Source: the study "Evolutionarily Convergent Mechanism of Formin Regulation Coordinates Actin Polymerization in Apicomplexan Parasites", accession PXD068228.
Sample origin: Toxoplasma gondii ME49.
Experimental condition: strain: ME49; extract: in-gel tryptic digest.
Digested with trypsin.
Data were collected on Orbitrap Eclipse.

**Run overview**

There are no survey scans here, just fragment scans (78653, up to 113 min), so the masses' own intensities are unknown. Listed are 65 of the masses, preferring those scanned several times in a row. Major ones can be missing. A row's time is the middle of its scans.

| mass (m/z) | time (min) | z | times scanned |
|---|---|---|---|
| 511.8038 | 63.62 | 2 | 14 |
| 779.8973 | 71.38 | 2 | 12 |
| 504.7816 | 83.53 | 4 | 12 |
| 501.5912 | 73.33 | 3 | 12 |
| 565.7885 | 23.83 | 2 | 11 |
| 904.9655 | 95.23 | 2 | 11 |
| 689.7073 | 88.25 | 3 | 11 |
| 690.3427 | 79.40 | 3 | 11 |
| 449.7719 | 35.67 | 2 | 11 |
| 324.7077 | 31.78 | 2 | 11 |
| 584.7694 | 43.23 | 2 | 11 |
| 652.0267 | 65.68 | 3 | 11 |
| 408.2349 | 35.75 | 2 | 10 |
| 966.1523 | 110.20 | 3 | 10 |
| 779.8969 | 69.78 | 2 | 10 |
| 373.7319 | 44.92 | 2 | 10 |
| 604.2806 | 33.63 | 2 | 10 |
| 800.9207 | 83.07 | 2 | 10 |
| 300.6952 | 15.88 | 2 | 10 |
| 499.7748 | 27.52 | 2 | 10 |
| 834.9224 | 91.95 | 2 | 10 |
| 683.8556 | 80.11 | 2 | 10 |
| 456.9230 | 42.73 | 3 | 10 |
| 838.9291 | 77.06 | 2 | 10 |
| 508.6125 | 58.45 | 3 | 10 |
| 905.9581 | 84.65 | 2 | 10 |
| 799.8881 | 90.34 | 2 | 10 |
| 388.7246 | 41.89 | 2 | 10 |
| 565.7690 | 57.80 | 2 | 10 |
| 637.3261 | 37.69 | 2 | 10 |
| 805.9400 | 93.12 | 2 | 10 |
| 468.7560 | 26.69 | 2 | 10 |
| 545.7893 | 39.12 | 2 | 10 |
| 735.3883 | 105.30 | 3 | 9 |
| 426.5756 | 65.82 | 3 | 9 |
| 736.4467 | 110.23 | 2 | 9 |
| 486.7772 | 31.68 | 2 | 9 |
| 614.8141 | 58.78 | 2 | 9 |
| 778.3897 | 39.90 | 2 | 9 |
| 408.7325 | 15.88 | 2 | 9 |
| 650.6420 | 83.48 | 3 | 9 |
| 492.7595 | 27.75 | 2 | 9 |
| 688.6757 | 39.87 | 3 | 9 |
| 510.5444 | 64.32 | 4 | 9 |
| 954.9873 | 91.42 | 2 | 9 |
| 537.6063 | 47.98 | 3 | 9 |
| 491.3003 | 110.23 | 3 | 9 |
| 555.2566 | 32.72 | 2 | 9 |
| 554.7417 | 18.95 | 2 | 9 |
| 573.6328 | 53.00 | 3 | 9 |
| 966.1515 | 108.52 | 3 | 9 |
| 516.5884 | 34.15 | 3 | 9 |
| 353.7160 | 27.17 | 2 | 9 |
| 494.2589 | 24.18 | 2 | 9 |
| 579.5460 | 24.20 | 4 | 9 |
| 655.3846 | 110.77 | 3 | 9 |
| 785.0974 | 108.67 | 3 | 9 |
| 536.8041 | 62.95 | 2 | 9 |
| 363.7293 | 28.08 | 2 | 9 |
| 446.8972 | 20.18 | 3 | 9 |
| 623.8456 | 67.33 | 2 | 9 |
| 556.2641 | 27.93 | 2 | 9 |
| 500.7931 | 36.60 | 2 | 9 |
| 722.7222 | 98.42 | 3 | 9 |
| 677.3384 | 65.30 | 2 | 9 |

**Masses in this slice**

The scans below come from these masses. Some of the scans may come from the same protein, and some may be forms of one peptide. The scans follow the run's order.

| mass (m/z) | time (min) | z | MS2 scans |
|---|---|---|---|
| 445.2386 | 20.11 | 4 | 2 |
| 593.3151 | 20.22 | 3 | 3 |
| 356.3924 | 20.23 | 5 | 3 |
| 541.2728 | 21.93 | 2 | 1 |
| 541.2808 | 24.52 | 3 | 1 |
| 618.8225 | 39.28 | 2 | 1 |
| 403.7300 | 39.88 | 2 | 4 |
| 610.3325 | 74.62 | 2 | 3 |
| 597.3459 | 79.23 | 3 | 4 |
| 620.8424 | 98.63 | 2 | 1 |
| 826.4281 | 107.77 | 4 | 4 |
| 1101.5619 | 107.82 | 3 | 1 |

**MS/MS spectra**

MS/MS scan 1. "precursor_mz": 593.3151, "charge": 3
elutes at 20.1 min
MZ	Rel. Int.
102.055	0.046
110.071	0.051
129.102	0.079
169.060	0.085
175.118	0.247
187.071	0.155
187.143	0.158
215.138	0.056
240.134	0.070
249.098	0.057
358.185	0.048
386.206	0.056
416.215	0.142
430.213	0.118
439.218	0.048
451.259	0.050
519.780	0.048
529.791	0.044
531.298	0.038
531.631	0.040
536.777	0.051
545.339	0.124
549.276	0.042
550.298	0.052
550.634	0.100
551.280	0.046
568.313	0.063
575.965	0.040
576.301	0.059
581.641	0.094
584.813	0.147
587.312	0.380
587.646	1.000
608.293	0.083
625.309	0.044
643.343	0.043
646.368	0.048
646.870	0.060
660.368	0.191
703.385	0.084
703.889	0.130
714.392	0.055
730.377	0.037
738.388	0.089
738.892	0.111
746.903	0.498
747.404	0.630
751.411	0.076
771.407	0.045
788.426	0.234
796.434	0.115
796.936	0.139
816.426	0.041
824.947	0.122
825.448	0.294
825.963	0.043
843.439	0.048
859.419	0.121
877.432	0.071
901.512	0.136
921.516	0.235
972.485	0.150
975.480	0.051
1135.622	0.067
What it could be: {"EGVSNRPHLQDELKR": "99%"}
Peak identities: 587.646: precursor-NH3^3; 747.404: y12^2 13C; 746.903: y12^2; 587.312: precursor-H2O^3; 175.118: y1; 788.426: y6; 660.368: y5; 187.071: b2; 796.936: y13^2 13C; 901.512: y7; 703.889: y11^2 13C; 545.339: y4; 824.947: y14^2; 859.419: b8-H2O; 430.213: b8-H2O^2; 796.434: y13^2; 738.892: y12-NH3^2 13C; 550.634: y14^3 13C; 738.388: y12-NH3^2; 169.060: b2-H2O; 703.385: y11^2; 608.293: b11-H2O^2; 877.432: b8; 1135.622: y9; 568.313: y9^2; 646.870: y10^2 13C; 386.206: y6-NH3^2; 550.298: y14^3; 110.071: H immonium; 451.259: y7^2; 439.218: b8^2; 646.368: y10^2; 358.185: int SNR; 519.780: y8^2; 551.280: b10-NH3^2; 102.055: a1; 771.407: y6-NH3; 625.309: b6-H2O; 643.343: y5-NH3; 816.426: y14-NH3^2

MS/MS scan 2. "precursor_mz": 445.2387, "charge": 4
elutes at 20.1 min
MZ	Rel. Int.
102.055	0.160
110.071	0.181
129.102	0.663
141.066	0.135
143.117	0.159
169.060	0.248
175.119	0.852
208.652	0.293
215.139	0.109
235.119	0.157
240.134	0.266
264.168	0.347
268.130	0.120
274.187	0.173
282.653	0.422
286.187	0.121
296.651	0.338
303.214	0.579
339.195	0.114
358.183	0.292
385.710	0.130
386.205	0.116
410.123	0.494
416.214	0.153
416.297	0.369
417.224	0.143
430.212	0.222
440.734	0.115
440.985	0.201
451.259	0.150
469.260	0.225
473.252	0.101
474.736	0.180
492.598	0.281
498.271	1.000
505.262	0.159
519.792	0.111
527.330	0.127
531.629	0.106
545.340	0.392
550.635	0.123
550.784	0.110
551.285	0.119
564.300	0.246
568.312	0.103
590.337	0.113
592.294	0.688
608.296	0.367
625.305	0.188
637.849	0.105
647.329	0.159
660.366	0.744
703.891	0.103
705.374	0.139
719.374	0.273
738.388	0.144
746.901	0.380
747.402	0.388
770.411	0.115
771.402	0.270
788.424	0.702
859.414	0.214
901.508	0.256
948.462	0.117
The same neutral mass as scan 1, in a different charge state and at about the same time. Recurring here: scan 1's y4, y5, y6, y7, y7^2, y8^2, y9^2 and y12^2.
What it could be: {"EGVSNRPHLQDELKR": "99%"}
Peak identities: 498.271: y12^3; 175.119: y1; 660.366: y5; 788.424: y6; 303.214: y2; 545.340: y4; 747.402: y12^2 13C; 746.901: y12^2; 416.297: y3; 608.296: b11-H2O^2; 264.168: y4-H2O^2; 208.652: y3^2; 358.183: int SNR; 771.402: y6-NH3; 901.508: y7; 169.060: b2-H2O; 469.260: y11^3; 430.212: b8-H2O^2; 859.414: b8-H2O; 440.985: precursor-NH3^4; 625.305: b6-H2O; 110.071: H immonium; 102.055: a1; 505.262: int NRPH; 235.119: int PH; 451.259: y7^2; 738.388: y12-NH3^2; 385.710: y6-H2O^2; 527.330: y4-H2O; 286.187: y2-NH3; 268.130: b3-H2O; 551.285: b10-H2O^2 13C; 386.205: y6-NH3^2; 440.734: precursor-H2O^4; 770.411: y6-H2O; 519.792: y8^2; 550.784: b10-H2O^2; 637.849: y10-NH3^2; 568.312: y9^2

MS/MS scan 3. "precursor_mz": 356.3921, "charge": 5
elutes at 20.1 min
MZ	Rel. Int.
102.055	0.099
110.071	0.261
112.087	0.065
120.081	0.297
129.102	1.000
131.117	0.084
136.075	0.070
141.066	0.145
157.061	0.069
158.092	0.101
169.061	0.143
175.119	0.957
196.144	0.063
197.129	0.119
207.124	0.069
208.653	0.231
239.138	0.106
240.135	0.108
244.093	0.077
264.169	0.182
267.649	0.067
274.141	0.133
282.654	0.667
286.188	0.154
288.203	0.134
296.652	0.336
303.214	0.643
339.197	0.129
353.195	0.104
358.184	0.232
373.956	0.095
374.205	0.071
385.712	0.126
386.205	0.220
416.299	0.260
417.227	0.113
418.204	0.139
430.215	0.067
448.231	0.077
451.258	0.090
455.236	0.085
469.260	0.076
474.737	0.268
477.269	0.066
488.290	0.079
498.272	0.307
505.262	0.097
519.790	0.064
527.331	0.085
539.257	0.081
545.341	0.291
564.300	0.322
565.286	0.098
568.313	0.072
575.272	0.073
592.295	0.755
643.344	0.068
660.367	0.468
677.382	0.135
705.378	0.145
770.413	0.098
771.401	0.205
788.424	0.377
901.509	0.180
Same neutral mass as scan 1, in a different charge state and at about the same time. The peaks in common include that scan's y1, y4, y5, y6, y7, y7^2, y8^2 and y9^2.
What it could be: {"EGVSNRPHLQDELKR": "99%"}
Peak identities: 175.119: y1; 303.214: y2; 660.367: y5; 788.424: y6; 498.272: y12^3; 545.341: y4; 110.071: H immonium; 416.299: y3; 358.184: int SNR; 208.653: y3^2; 386.205: y6-NH3^2; 771.401: y6-NH3; 264.169: y4-H2O^2; 901.509: y7; 286.188: y2-NH3; 169.061: b2-H2O; 385.712: y6-H2O^2; 158.092: y1-NH3; 102.055: a1; 770.413: y6-H2O; 505.262: int NRPH; 451.258: y7^2; 455.236: int SNRP; 527.331: y4-H2O; 244.093: int QD; 469.260: y11^3; 568.313: y9^2; 643.344: y5-NH3; 430.215: b8-H2O^2; 112.087: R-NH3 immonium; 519.790: y8^2

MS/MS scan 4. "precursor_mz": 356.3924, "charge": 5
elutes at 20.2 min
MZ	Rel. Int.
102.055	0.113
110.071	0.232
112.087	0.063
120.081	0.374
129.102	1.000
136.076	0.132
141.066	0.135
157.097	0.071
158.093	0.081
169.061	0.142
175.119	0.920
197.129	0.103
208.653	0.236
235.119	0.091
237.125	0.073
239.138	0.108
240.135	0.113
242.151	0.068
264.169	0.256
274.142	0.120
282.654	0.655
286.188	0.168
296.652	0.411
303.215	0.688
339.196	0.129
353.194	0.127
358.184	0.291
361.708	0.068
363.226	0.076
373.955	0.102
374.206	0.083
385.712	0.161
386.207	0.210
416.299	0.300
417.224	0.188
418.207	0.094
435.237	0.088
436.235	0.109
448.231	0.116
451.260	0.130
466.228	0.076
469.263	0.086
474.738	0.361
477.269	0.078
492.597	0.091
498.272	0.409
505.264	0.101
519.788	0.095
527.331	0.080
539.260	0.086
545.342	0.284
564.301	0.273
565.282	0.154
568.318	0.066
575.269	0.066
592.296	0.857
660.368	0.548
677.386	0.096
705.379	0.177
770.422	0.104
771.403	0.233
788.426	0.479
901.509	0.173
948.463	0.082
Same neutral mass as scan 2, in a different charge state and at about the same time. Recurring here: scan 2's y5, y6, y7, y7^2, y8^2, y9^2, y11^3 and y12^3.
What it could be: {"EGVSNRPHLQDELKR": "99%"}
Peak identities: 129.102: int GV-CO; 175.119: y1; 303.215: y2; 660.368: y5; 788.426: y6; 498.272: y12^3; 416.299: y3; 358.184: int SNR; 545.342: y4; 264.169: y4-H2O^2; 208.653: y3^2; 771.403: y6-NH3; 110.071: H immonium; 386.207: y6-NH3^2; 901.509: y7; 286.188: y2-NH3; 385.712: y6-H2O^2; 169.061: b2-H2O; 451.260: y7^2; 102.055: a1; 770.422: y6-H2O; 505.264: int NRPH; 519.788: y8^2; 235.119: int PH; 469.263: y11^3; 158.093: y1-NH3; 527.331: y4-H2O; 157.097: int GV; 242.151: int LQ; 568.318: y9^2; 112.087: R-NH3 immonium

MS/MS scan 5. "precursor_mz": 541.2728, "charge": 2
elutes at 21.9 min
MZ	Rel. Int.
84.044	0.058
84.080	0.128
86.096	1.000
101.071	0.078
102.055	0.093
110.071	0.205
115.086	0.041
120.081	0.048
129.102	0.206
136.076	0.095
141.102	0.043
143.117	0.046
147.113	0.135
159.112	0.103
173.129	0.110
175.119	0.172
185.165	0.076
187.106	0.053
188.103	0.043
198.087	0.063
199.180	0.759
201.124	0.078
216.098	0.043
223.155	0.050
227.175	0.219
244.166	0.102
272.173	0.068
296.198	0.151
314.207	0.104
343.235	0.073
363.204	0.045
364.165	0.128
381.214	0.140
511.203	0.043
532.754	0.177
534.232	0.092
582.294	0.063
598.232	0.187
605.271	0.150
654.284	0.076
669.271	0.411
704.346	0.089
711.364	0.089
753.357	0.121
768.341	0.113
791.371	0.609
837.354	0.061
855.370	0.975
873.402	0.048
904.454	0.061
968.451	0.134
What it could be: {"IISVASM[Oxidation]C[Carbamidomethyl]GK": "99%"}
Peak identities: 86.096: L/I immonium; 855.370: y8; 199.180: a2; 791.371: y8-CH4SO; 669.271: y6; 227.175: b2; 129.102: y1-H2O; 598.232: y5; 532.754: precursor-NH3^2; 296.198: b3-H2O; 605.271: y6-CH4SO; 147.113: y1; 968.451: y9; 84.080: K-NH3 immonium; 364.165: y3; 768.341: y7; 173.129: int IS-CO; 314.207: b3; 534.232: y5-CH4SO; 201.124: int IS; 837.354: y8-H2O; 904.454: y9-CH4SO; 187.106: y2-NH3; 511.203: y4

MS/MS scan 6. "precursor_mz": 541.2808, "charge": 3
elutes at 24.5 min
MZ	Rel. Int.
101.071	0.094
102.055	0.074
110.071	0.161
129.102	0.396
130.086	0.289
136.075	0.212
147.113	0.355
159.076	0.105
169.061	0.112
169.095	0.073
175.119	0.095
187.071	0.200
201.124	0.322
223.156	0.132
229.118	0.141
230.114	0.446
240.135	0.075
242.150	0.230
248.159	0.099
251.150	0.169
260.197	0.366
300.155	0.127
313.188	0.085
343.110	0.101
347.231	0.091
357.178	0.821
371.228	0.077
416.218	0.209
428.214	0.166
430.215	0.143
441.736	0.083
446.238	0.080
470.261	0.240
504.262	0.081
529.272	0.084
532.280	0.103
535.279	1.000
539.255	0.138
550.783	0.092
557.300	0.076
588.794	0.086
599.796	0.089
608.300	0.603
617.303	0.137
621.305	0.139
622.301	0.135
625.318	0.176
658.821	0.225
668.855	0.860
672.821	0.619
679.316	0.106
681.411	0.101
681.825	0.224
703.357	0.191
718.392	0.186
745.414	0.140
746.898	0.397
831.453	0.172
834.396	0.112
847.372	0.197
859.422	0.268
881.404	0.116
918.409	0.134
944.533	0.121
Relative to scan 1, this peptide measures about 156.10 Da lighter. Shared peaks include scan 1's b2. Moved by the same mass, divided by the ion's charge: that scan's y5 to 504.262 (y4 here), y7 to 745.414 (y6 here), y8^2 to 441.736 (y7^2 here), y12^2 to 668.855 (y11^2 here), y13^2 to 718.392 (y12^2 here).
What it could be: {"EGVSNRPHLQDELK": "99%"}
Peak identities: 535.279: precursor-H2O^3; 668.855: y11^2; 357.178: int LQD; 672.821: b12-H2O^2; 608.300: b11-H2O^2; 746.898: y13^2; 129.102: y1-H2O; 260.197: y2; 147.113: y1; 130.086: y1-NH3; 859.422: b8-H2O; 242.150: int LQ; 681.825: b12^2; 187.071: b2; 718.392: y12^2; 251.150: int HL; 110.071: H immonium; 430.215: b8-H2O^2; 745.414: y6; 617.303: b11^2; 223.156: int HL-CO; 169.061: b2-H2O; 159.076: a2; 101.071: Q immonium; 550.783: b10-H2O^2; 441.736: y7^2; 504.262: y4; 446.238: y11^3; 371.228: y3-H2O; 102.055: a1

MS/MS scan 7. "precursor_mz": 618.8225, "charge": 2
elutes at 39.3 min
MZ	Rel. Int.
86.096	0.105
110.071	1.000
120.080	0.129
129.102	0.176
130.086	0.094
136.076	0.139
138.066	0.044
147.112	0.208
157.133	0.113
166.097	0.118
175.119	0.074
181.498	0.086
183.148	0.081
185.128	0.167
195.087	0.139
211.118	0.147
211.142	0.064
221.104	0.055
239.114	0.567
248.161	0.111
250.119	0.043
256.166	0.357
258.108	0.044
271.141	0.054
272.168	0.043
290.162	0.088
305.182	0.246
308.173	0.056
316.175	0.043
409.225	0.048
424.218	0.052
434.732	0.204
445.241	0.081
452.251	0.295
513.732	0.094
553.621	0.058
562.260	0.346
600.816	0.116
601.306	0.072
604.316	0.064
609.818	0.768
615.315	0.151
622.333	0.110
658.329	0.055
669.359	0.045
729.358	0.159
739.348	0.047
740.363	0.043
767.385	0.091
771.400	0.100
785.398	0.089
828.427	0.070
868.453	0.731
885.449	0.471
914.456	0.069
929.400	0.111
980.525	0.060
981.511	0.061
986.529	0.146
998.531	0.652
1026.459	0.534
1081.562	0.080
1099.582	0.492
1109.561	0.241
What it could be: {"HTIGVNYFGTK": "99%"}
Peak identities: 110.071: H immonium; 609.818: precursor-H2O^2; 998.531: y9; 239.114: b2; 1099.582: y10; 885.449: y8; 452.251: y4; 305.182: y3; 147.112: y1; 129.102: y1-H2O; 729.358: y6; 615.315: y5; 211.118: a2; 136.076: Y immonium; 120.080: F immonium; 248.161: y2; 622.333: b6; 86.096: L/I immonium; 130.086: y1-NH3; 767.385: b7-H2O; 785.398: b7; 1081.562: y10-H2O; 828.427: y7; 914.456: b8-H2O; 604.316: b6-H2O; 981.511: y9-NH3; 980.525: y9-H2O; 221.104: b2-H2O; 271.141: int GVN

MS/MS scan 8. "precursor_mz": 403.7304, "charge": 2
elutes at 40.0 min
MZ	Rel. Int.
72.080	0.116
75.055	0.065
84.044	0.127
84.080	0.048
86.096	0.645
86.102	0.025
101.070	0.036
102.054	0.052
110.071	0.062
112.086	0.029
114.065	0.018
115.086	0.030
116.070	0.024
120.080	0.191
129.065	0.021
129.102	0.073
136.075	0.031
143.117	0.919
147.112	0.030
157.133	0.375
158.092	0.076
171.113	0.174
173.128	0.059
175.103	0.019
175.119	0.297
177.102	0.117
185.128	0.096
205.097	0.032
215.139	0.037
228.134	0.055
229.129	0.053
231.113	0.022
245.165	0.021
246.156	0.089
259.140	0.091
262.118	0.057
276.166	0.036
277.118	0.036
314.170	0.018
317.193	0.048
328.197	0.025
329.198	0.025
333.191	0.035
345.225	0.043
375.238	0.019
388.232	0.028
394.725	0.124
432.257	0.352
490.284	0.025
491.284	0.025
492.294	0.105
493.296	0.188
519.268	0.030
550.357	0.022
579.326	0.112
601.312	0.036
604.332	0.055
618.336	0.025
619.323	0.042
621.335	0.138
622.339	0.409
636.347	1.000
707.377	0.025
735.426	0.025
What it could be: {"GIGFGVTR": "99%"}
Peak identities: 636.347: y6; 143.117: a2; 86.096: L/I immonium; 432.257: y4; 175.119: y1; 120.080: F immonium; 171.113: b2; 394.725: precursor-H2O^2; 177.102: int GF-CO; 72.080: V immonium; 579.326: y5; 259.140: y2-NH3; 158.092: y1-NH3; 262.118: int GFG; 228.134: b3; 619.323: y6-NH3; 276.166: y2; 205.097: int GF; 112.086: R-NH3 immonium; 618.336: y6-H2O; 375.238: y3

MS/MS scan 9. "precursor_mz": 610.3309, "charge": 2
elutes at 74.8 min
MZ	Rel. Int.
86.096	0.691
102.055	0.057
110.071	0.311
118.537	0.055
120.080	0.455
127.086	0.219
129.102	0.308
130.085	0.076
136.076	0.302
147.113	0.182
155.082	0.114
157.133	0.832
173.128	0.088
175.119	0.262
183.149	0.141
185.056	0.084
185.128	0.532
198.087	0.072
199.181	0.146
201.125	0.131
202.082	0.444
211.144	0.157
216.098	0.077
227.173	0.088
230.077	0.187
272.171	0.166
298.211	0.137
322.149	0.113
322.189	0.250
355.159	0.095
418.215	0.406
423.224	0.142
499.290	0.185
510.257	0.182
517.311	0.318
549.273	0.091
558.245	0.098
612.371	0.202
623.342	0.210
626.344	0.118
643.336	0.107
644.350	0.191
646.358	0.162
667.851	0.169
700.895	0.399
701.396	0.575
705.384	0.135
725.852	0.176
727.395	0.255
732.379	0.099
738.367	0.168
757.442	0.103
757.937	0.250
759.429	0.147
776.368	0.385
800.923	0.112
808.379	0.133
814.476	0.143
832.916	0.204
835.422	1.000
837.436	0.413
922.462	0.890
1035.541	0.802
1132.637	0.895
What it could be: {"AILSPDLSFEK": "99%"}
Peak identities: 835.422: y7; 922.462: y8; 157.133: a2; 1035.541: y9; 86.096: L/I immonium; 185.128: b2; 120.080: F immonium; 418.215: y7^2; 129.102: y1-H2O; 623.342: y5; 510.257: y4; 147.113: y1; 738.367: y6; 423.224: y3; 298.211: b3; 201.125: int LS; 173.128: int LS-CO; 130.085: y1-NH3; 102.055: E immonium

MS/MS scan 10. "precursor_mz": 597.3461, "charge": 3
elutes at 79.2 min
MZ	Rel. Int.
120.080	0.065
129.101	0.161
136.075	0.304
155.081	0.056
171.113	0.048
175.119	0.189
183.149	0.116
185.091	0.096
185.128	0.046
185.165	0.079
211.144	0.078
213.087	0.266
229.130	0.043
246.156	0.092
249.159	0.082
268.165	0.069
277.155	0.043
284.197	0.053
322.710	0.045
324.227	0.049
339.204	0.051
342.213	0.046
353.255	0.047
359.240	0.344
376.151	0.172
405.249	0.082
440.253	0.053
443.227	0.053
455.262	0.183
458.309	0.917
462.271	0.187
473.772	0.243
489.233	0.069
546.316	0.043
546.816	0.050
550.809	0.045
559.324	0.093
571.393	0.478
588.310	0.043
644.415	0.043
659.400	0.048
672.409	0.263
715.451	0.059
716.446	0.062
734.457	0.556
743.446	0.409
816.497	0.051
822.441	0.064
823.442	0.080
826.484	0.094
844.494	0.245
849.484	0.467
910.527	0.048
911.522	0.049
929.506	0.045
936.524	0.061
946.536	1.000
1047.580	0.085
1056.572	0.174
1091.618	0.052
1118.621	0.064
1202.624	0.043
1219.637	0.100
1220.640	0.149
What it could be: {"KYIGPIATPDYIVIAR": "99%"}
Peak identities: 946.536: y8; 458.309: y4; 734.457: y6; 571.393: y5; 849.484: y7; 743.446: b7; 359.240: y3; 136.075: Y immonium; 213.087: int PD; 672.409: b6; 844.494: b8; 473.772: y8^2; 175.119: y1; 462.271: b4; 1056.572: b10; 376.151: int PDY; 1220.640: b11 13C; 183.149: int PI-CO; 1219.637: b11; 185.091: int PD-CO; 826.484: b8-H2O; 559.324: b5; 246.156: y2; 1047.580: y9; 249.159: int YI-CO; 405.249: b3; 211.144: int PI; 489.233: int PDYI; 268.165: int IGP; 1118.621: y10; 715.451: a7; 155.081: int GP; 284.197: int VIA; 816.497: a8; 339.204: int GPIA; 171.113: int IG; 342.213: y3-NH3; 185.128: int IA; 550.809: y10-H2O^2; 929.506: y8-NH3; 277.155: int YI; 229.130: y2-NH3; 644.415: a6

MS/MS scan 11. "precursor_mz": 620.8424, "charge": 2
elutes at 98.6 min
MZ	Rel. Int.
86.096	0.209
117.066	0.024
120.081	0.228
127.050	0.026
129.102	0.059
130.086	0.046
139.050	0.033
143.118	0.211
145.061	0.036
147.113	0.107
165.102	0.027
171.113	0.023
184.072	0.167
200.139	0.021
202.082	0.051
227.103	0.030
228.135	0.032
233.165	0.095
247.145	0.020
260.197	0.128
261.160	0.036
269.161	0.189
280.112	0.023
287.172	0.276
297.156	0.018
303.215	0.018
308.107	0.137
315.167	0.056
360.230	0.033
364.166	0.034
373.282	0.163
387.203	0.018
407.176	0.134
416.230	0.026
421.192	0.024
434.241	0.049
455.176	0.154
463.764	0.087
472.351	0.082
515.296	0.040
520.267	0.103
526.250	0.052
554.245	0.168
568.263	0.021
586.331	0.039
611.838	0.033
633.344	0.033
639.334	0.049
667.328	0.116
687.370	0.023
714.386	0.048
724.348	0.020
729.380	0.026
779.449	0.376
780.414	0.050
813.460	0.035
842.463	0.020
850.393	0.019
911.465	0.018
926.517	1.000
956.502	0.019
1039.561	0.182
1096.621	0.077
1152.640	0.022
What it could be: {"GSGIFC[Carbamidomethyl]FVILK": "99%"}
Peak identities: 926.517: y7; 779.449: y6; 287.172: a4; 120.081: F immonium; 143.118: int GI-CO; 86.096: L/I immonium; 554.245: int FC[Carbamidomethyl]FV; 184.072: b3-H2O; 373.282: y3; 455.176: int FC[Carbamidomethyl]F; 308.107: int FC[Carbamidomethyl]; 407.176: int C[Carbamidomethyl]FV; 260.197: y2; 147.113: y1; 463.764: y7^2; 472.351: y4; 1096.621: y9; 129.102: y1-H2O; 315.167: b4; 202.082: b3; 130.086: y1-NH3; 145.061: b2; 360.230: int FVI; 611.838: precursor-H2O^2; 127.050: b2-H2O; 117.066: a2; 421.192: int IFC[Carbamidomethyl]; 280.112: int FC[Carbamidomethyl]-CO; 171.113: int GI; 568.263: int IFC[Carbamidomethyl]F; 247.145: int FV; 850.393: b8-H2O; 297.156: b4-H2O
Probable co-eluting peptide: FLNLIKPVMC[Carbamidomethyl]ILPEVQAPDRK (4+), giving 261.160: b2; 303.215: y2; 515.296: y4; 586.331: y5; 714.386: y6; 813.460: y7; 1039.561: y9; 1152.640: y10

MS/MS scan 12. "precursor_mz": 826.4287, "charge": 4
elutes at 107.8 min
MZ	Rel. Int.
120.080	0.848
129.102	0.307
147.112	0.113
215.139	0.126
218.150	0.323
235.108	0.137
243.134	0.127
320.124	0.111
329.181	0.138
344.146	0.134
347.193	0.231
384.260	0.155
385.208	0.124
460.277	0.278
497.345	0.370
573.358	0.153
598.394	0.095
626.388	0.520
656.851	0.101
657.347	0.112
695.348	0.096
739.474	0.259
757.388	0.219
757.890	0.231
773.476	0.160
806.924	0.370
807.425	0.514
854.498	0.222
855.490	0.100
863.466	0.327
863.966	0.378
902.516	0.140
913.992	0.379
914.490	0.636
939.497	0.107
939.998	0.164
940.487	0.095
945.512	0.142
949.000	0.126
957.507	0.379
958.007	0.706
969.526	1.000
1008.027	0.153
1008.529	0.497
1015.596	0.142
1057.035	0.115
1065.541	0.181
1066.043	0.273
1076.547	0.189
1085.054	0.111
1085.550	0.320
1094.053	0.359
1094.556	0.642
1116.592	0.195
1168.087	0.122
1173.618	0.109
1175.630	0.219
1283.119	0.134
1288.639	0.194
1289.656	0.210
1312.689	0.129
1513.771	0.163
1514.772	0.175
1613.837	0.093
What it could be: {"KIAALEIDDFGDTSTLVNSHC[Carbamidomethyl]LESLIIEAK": "99%"}
Peak identities: 969.526: b9; 120.080: F immonium; 958.007: y17^2 13C; 1094.556: y20^2 13C; 914.490: y16^2 13C; 626.388: b6; 807.425: y14^2 13C; 913.992: y16^2; 957.507: y17^2; 863.966: y15^2 13C; 806.924: y14^2; 497.345: b5; 1094.053: y20^2; 863.466: y15^2; 218.150: y2; 1085.550: y20-NH3^2; 129.102: y1-H2O; 460.277: y4; 1066.043: y19^2 13C; 739.474: b7; 757.890: y13^2 13C; 347.193: y3; 854.498: b8; 1175.630: y10; 757.388: y13^2; 1116.592: b10; 1288.639: b12; 1065.541: y19^2; 1514.772: y13 13C; 1513.771: y13; 773.476: y7; 384.260: b4; 573.358: y5; 1008.027: y18^2; 1015.596: y9; 902.516: y8; 329.181: y3-H2O; 344.146: int IDD; 1312.689: y11; 243.134: int LE; 215.139: int TL; 949.000: y17-NH3^2; 385.208: int AALE; 1057.035: y19-NH3^2; 147.112: y1; 657.347: y11^2 13C; 1085.054: y20-H2O^2; 320.124: int DFG; 1173.618: b11; 656.851: y11^2; 695.348: b13^2; 598.394: a6

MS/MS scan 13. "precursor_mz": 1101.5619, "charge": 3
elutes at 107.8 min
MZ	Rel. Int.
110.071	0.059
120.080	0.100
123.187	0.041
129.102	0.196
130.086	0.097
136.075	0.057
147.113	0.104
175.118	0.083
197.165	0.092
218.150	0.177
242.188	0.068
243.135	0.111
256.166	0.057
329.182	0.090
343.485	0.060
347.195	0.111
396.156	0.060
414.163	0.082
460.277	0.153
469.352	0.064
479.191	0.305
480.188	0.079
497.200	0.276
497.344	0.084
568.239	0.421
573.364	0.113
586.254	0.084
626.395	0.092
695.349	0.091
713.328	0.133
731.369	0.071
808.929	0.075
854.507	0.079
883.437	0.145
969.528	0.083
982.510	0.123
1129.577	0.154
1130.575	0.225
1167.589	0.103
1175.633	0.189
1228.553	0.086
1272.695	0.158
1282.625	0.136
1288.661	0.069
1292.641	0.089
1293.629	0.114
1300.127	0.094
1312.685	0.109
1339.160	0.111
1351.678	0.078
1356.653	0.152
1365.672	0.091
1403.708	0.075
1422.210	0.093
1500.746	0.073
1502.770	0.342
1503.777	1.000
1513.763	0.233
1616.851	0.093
The same neutral mass as scan 12, at another charge and at about the same time. Shared peaks include that scan's y1, y2, y3, y4, y5, y10, y11 and y13.
What it could be: {"KIAALEIDDFGDTSTLVNSHC[Carbamidomethyl]LESLIIEAK": "99%"}
Peak identities: 1513.763: y13; 129.102: y1-H2O; 1175.633: y10; 218.150: y2; 460.277: y4; 1356.653: b25-H2O^2; 1282.625: y23^2; 573.364: y5; 1339.160: y24^2; 347.195: y3; 1312.685: y11; 147.113: y1; 1167.589: y21^2; 120.080: F immonium; 130.086: y1-NH3; 1300.127: b24-H2O^2; 1422.210: b26^2; 626.395: b6; 695.349: b13^2; 1365.672: b25^2; 329.182: y3-H2O; 497.344: b5; 969.528: b9; 854.507: b8; 1288.661: b12; 242.188: b2; 469.352: a5; 110.071: H immonium; 256.166: int IAA

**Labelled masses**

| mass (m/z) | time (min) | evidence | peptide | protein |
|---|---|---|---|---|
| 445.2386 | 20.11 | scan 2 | EGVSNRPHLQDELKR | Acetyl-coenzyme A synthetase (A0A125YT21) |
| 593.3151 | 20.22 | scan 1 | EGVSNRPHLQDELKR | Acetyl-coenzyme A synthetase (A0A125YT21) |
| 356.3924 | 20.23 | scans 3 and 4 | EGVSNRPHLQDELKR | Acetyl-coenzyme A synthetase (A0A125YT21) |
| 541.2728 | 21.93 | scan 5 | IISVASM[Oxidation]C[Carbamidomethyl]GK | Carbonyl reductase 1, putative (S8F089) |
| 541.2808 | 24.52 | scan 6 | EGVSNRPHLQDELK | Acetyl-coenzyme A synthetase (A0A125YT21) |
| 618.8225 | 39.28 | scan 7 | HTIGVNYFGTK | Carbonyl reductase 1, putative (S8F089) |
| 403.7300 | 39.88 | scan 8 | GIGFGVTR | Carbonyl reductase 1, putative (S8F089) |
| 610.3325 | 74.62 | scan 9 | AILSPDLSFEK | Carbonyl reductase 1, putative (S8F089) |
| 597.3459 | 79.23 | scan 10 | KYIGPIATPDYIVIAR | Acetyl-coenzyme A synthetase (A0A125YT21) |
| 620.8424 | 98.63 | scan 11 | GSGIFC[Carbamidomethyl]FVILK | Acetyl-coenzyme A synthetase (A0A125YT21) |
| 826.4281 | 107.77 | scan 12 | KIAALEIDDFGDTSTLVNSHC[Carbamidomethyl]LESLIIEAK | Acetyl-coenzyme A synthetase (A0A125YT21) |
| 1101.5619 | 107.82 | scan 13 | KIAALEIDDFGDTSTLVNSHC[Carbamidomethyl]LESLIIEAK | Acetyl-coenzyme A synthetase (A0A125YT21) |

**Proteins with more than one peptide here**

- Scans 1, 2, 3, 4, 6, 10, 11, 12 and 13: 5 peptides of Acetyl-coenzyme A synthetase (TGME49_266640, A0A125YT21). These scans cover residues 614-639, 643-658 and 675-704 of its 714 residues.
- Scans 5, 7, 8 and 9: 4 peptides of Carbonyl reductase 1, putative (TGME49_290890, S8F089). These scans cover residues 110-117, 208-218, 234-243 and 256-266 of its 401 residues.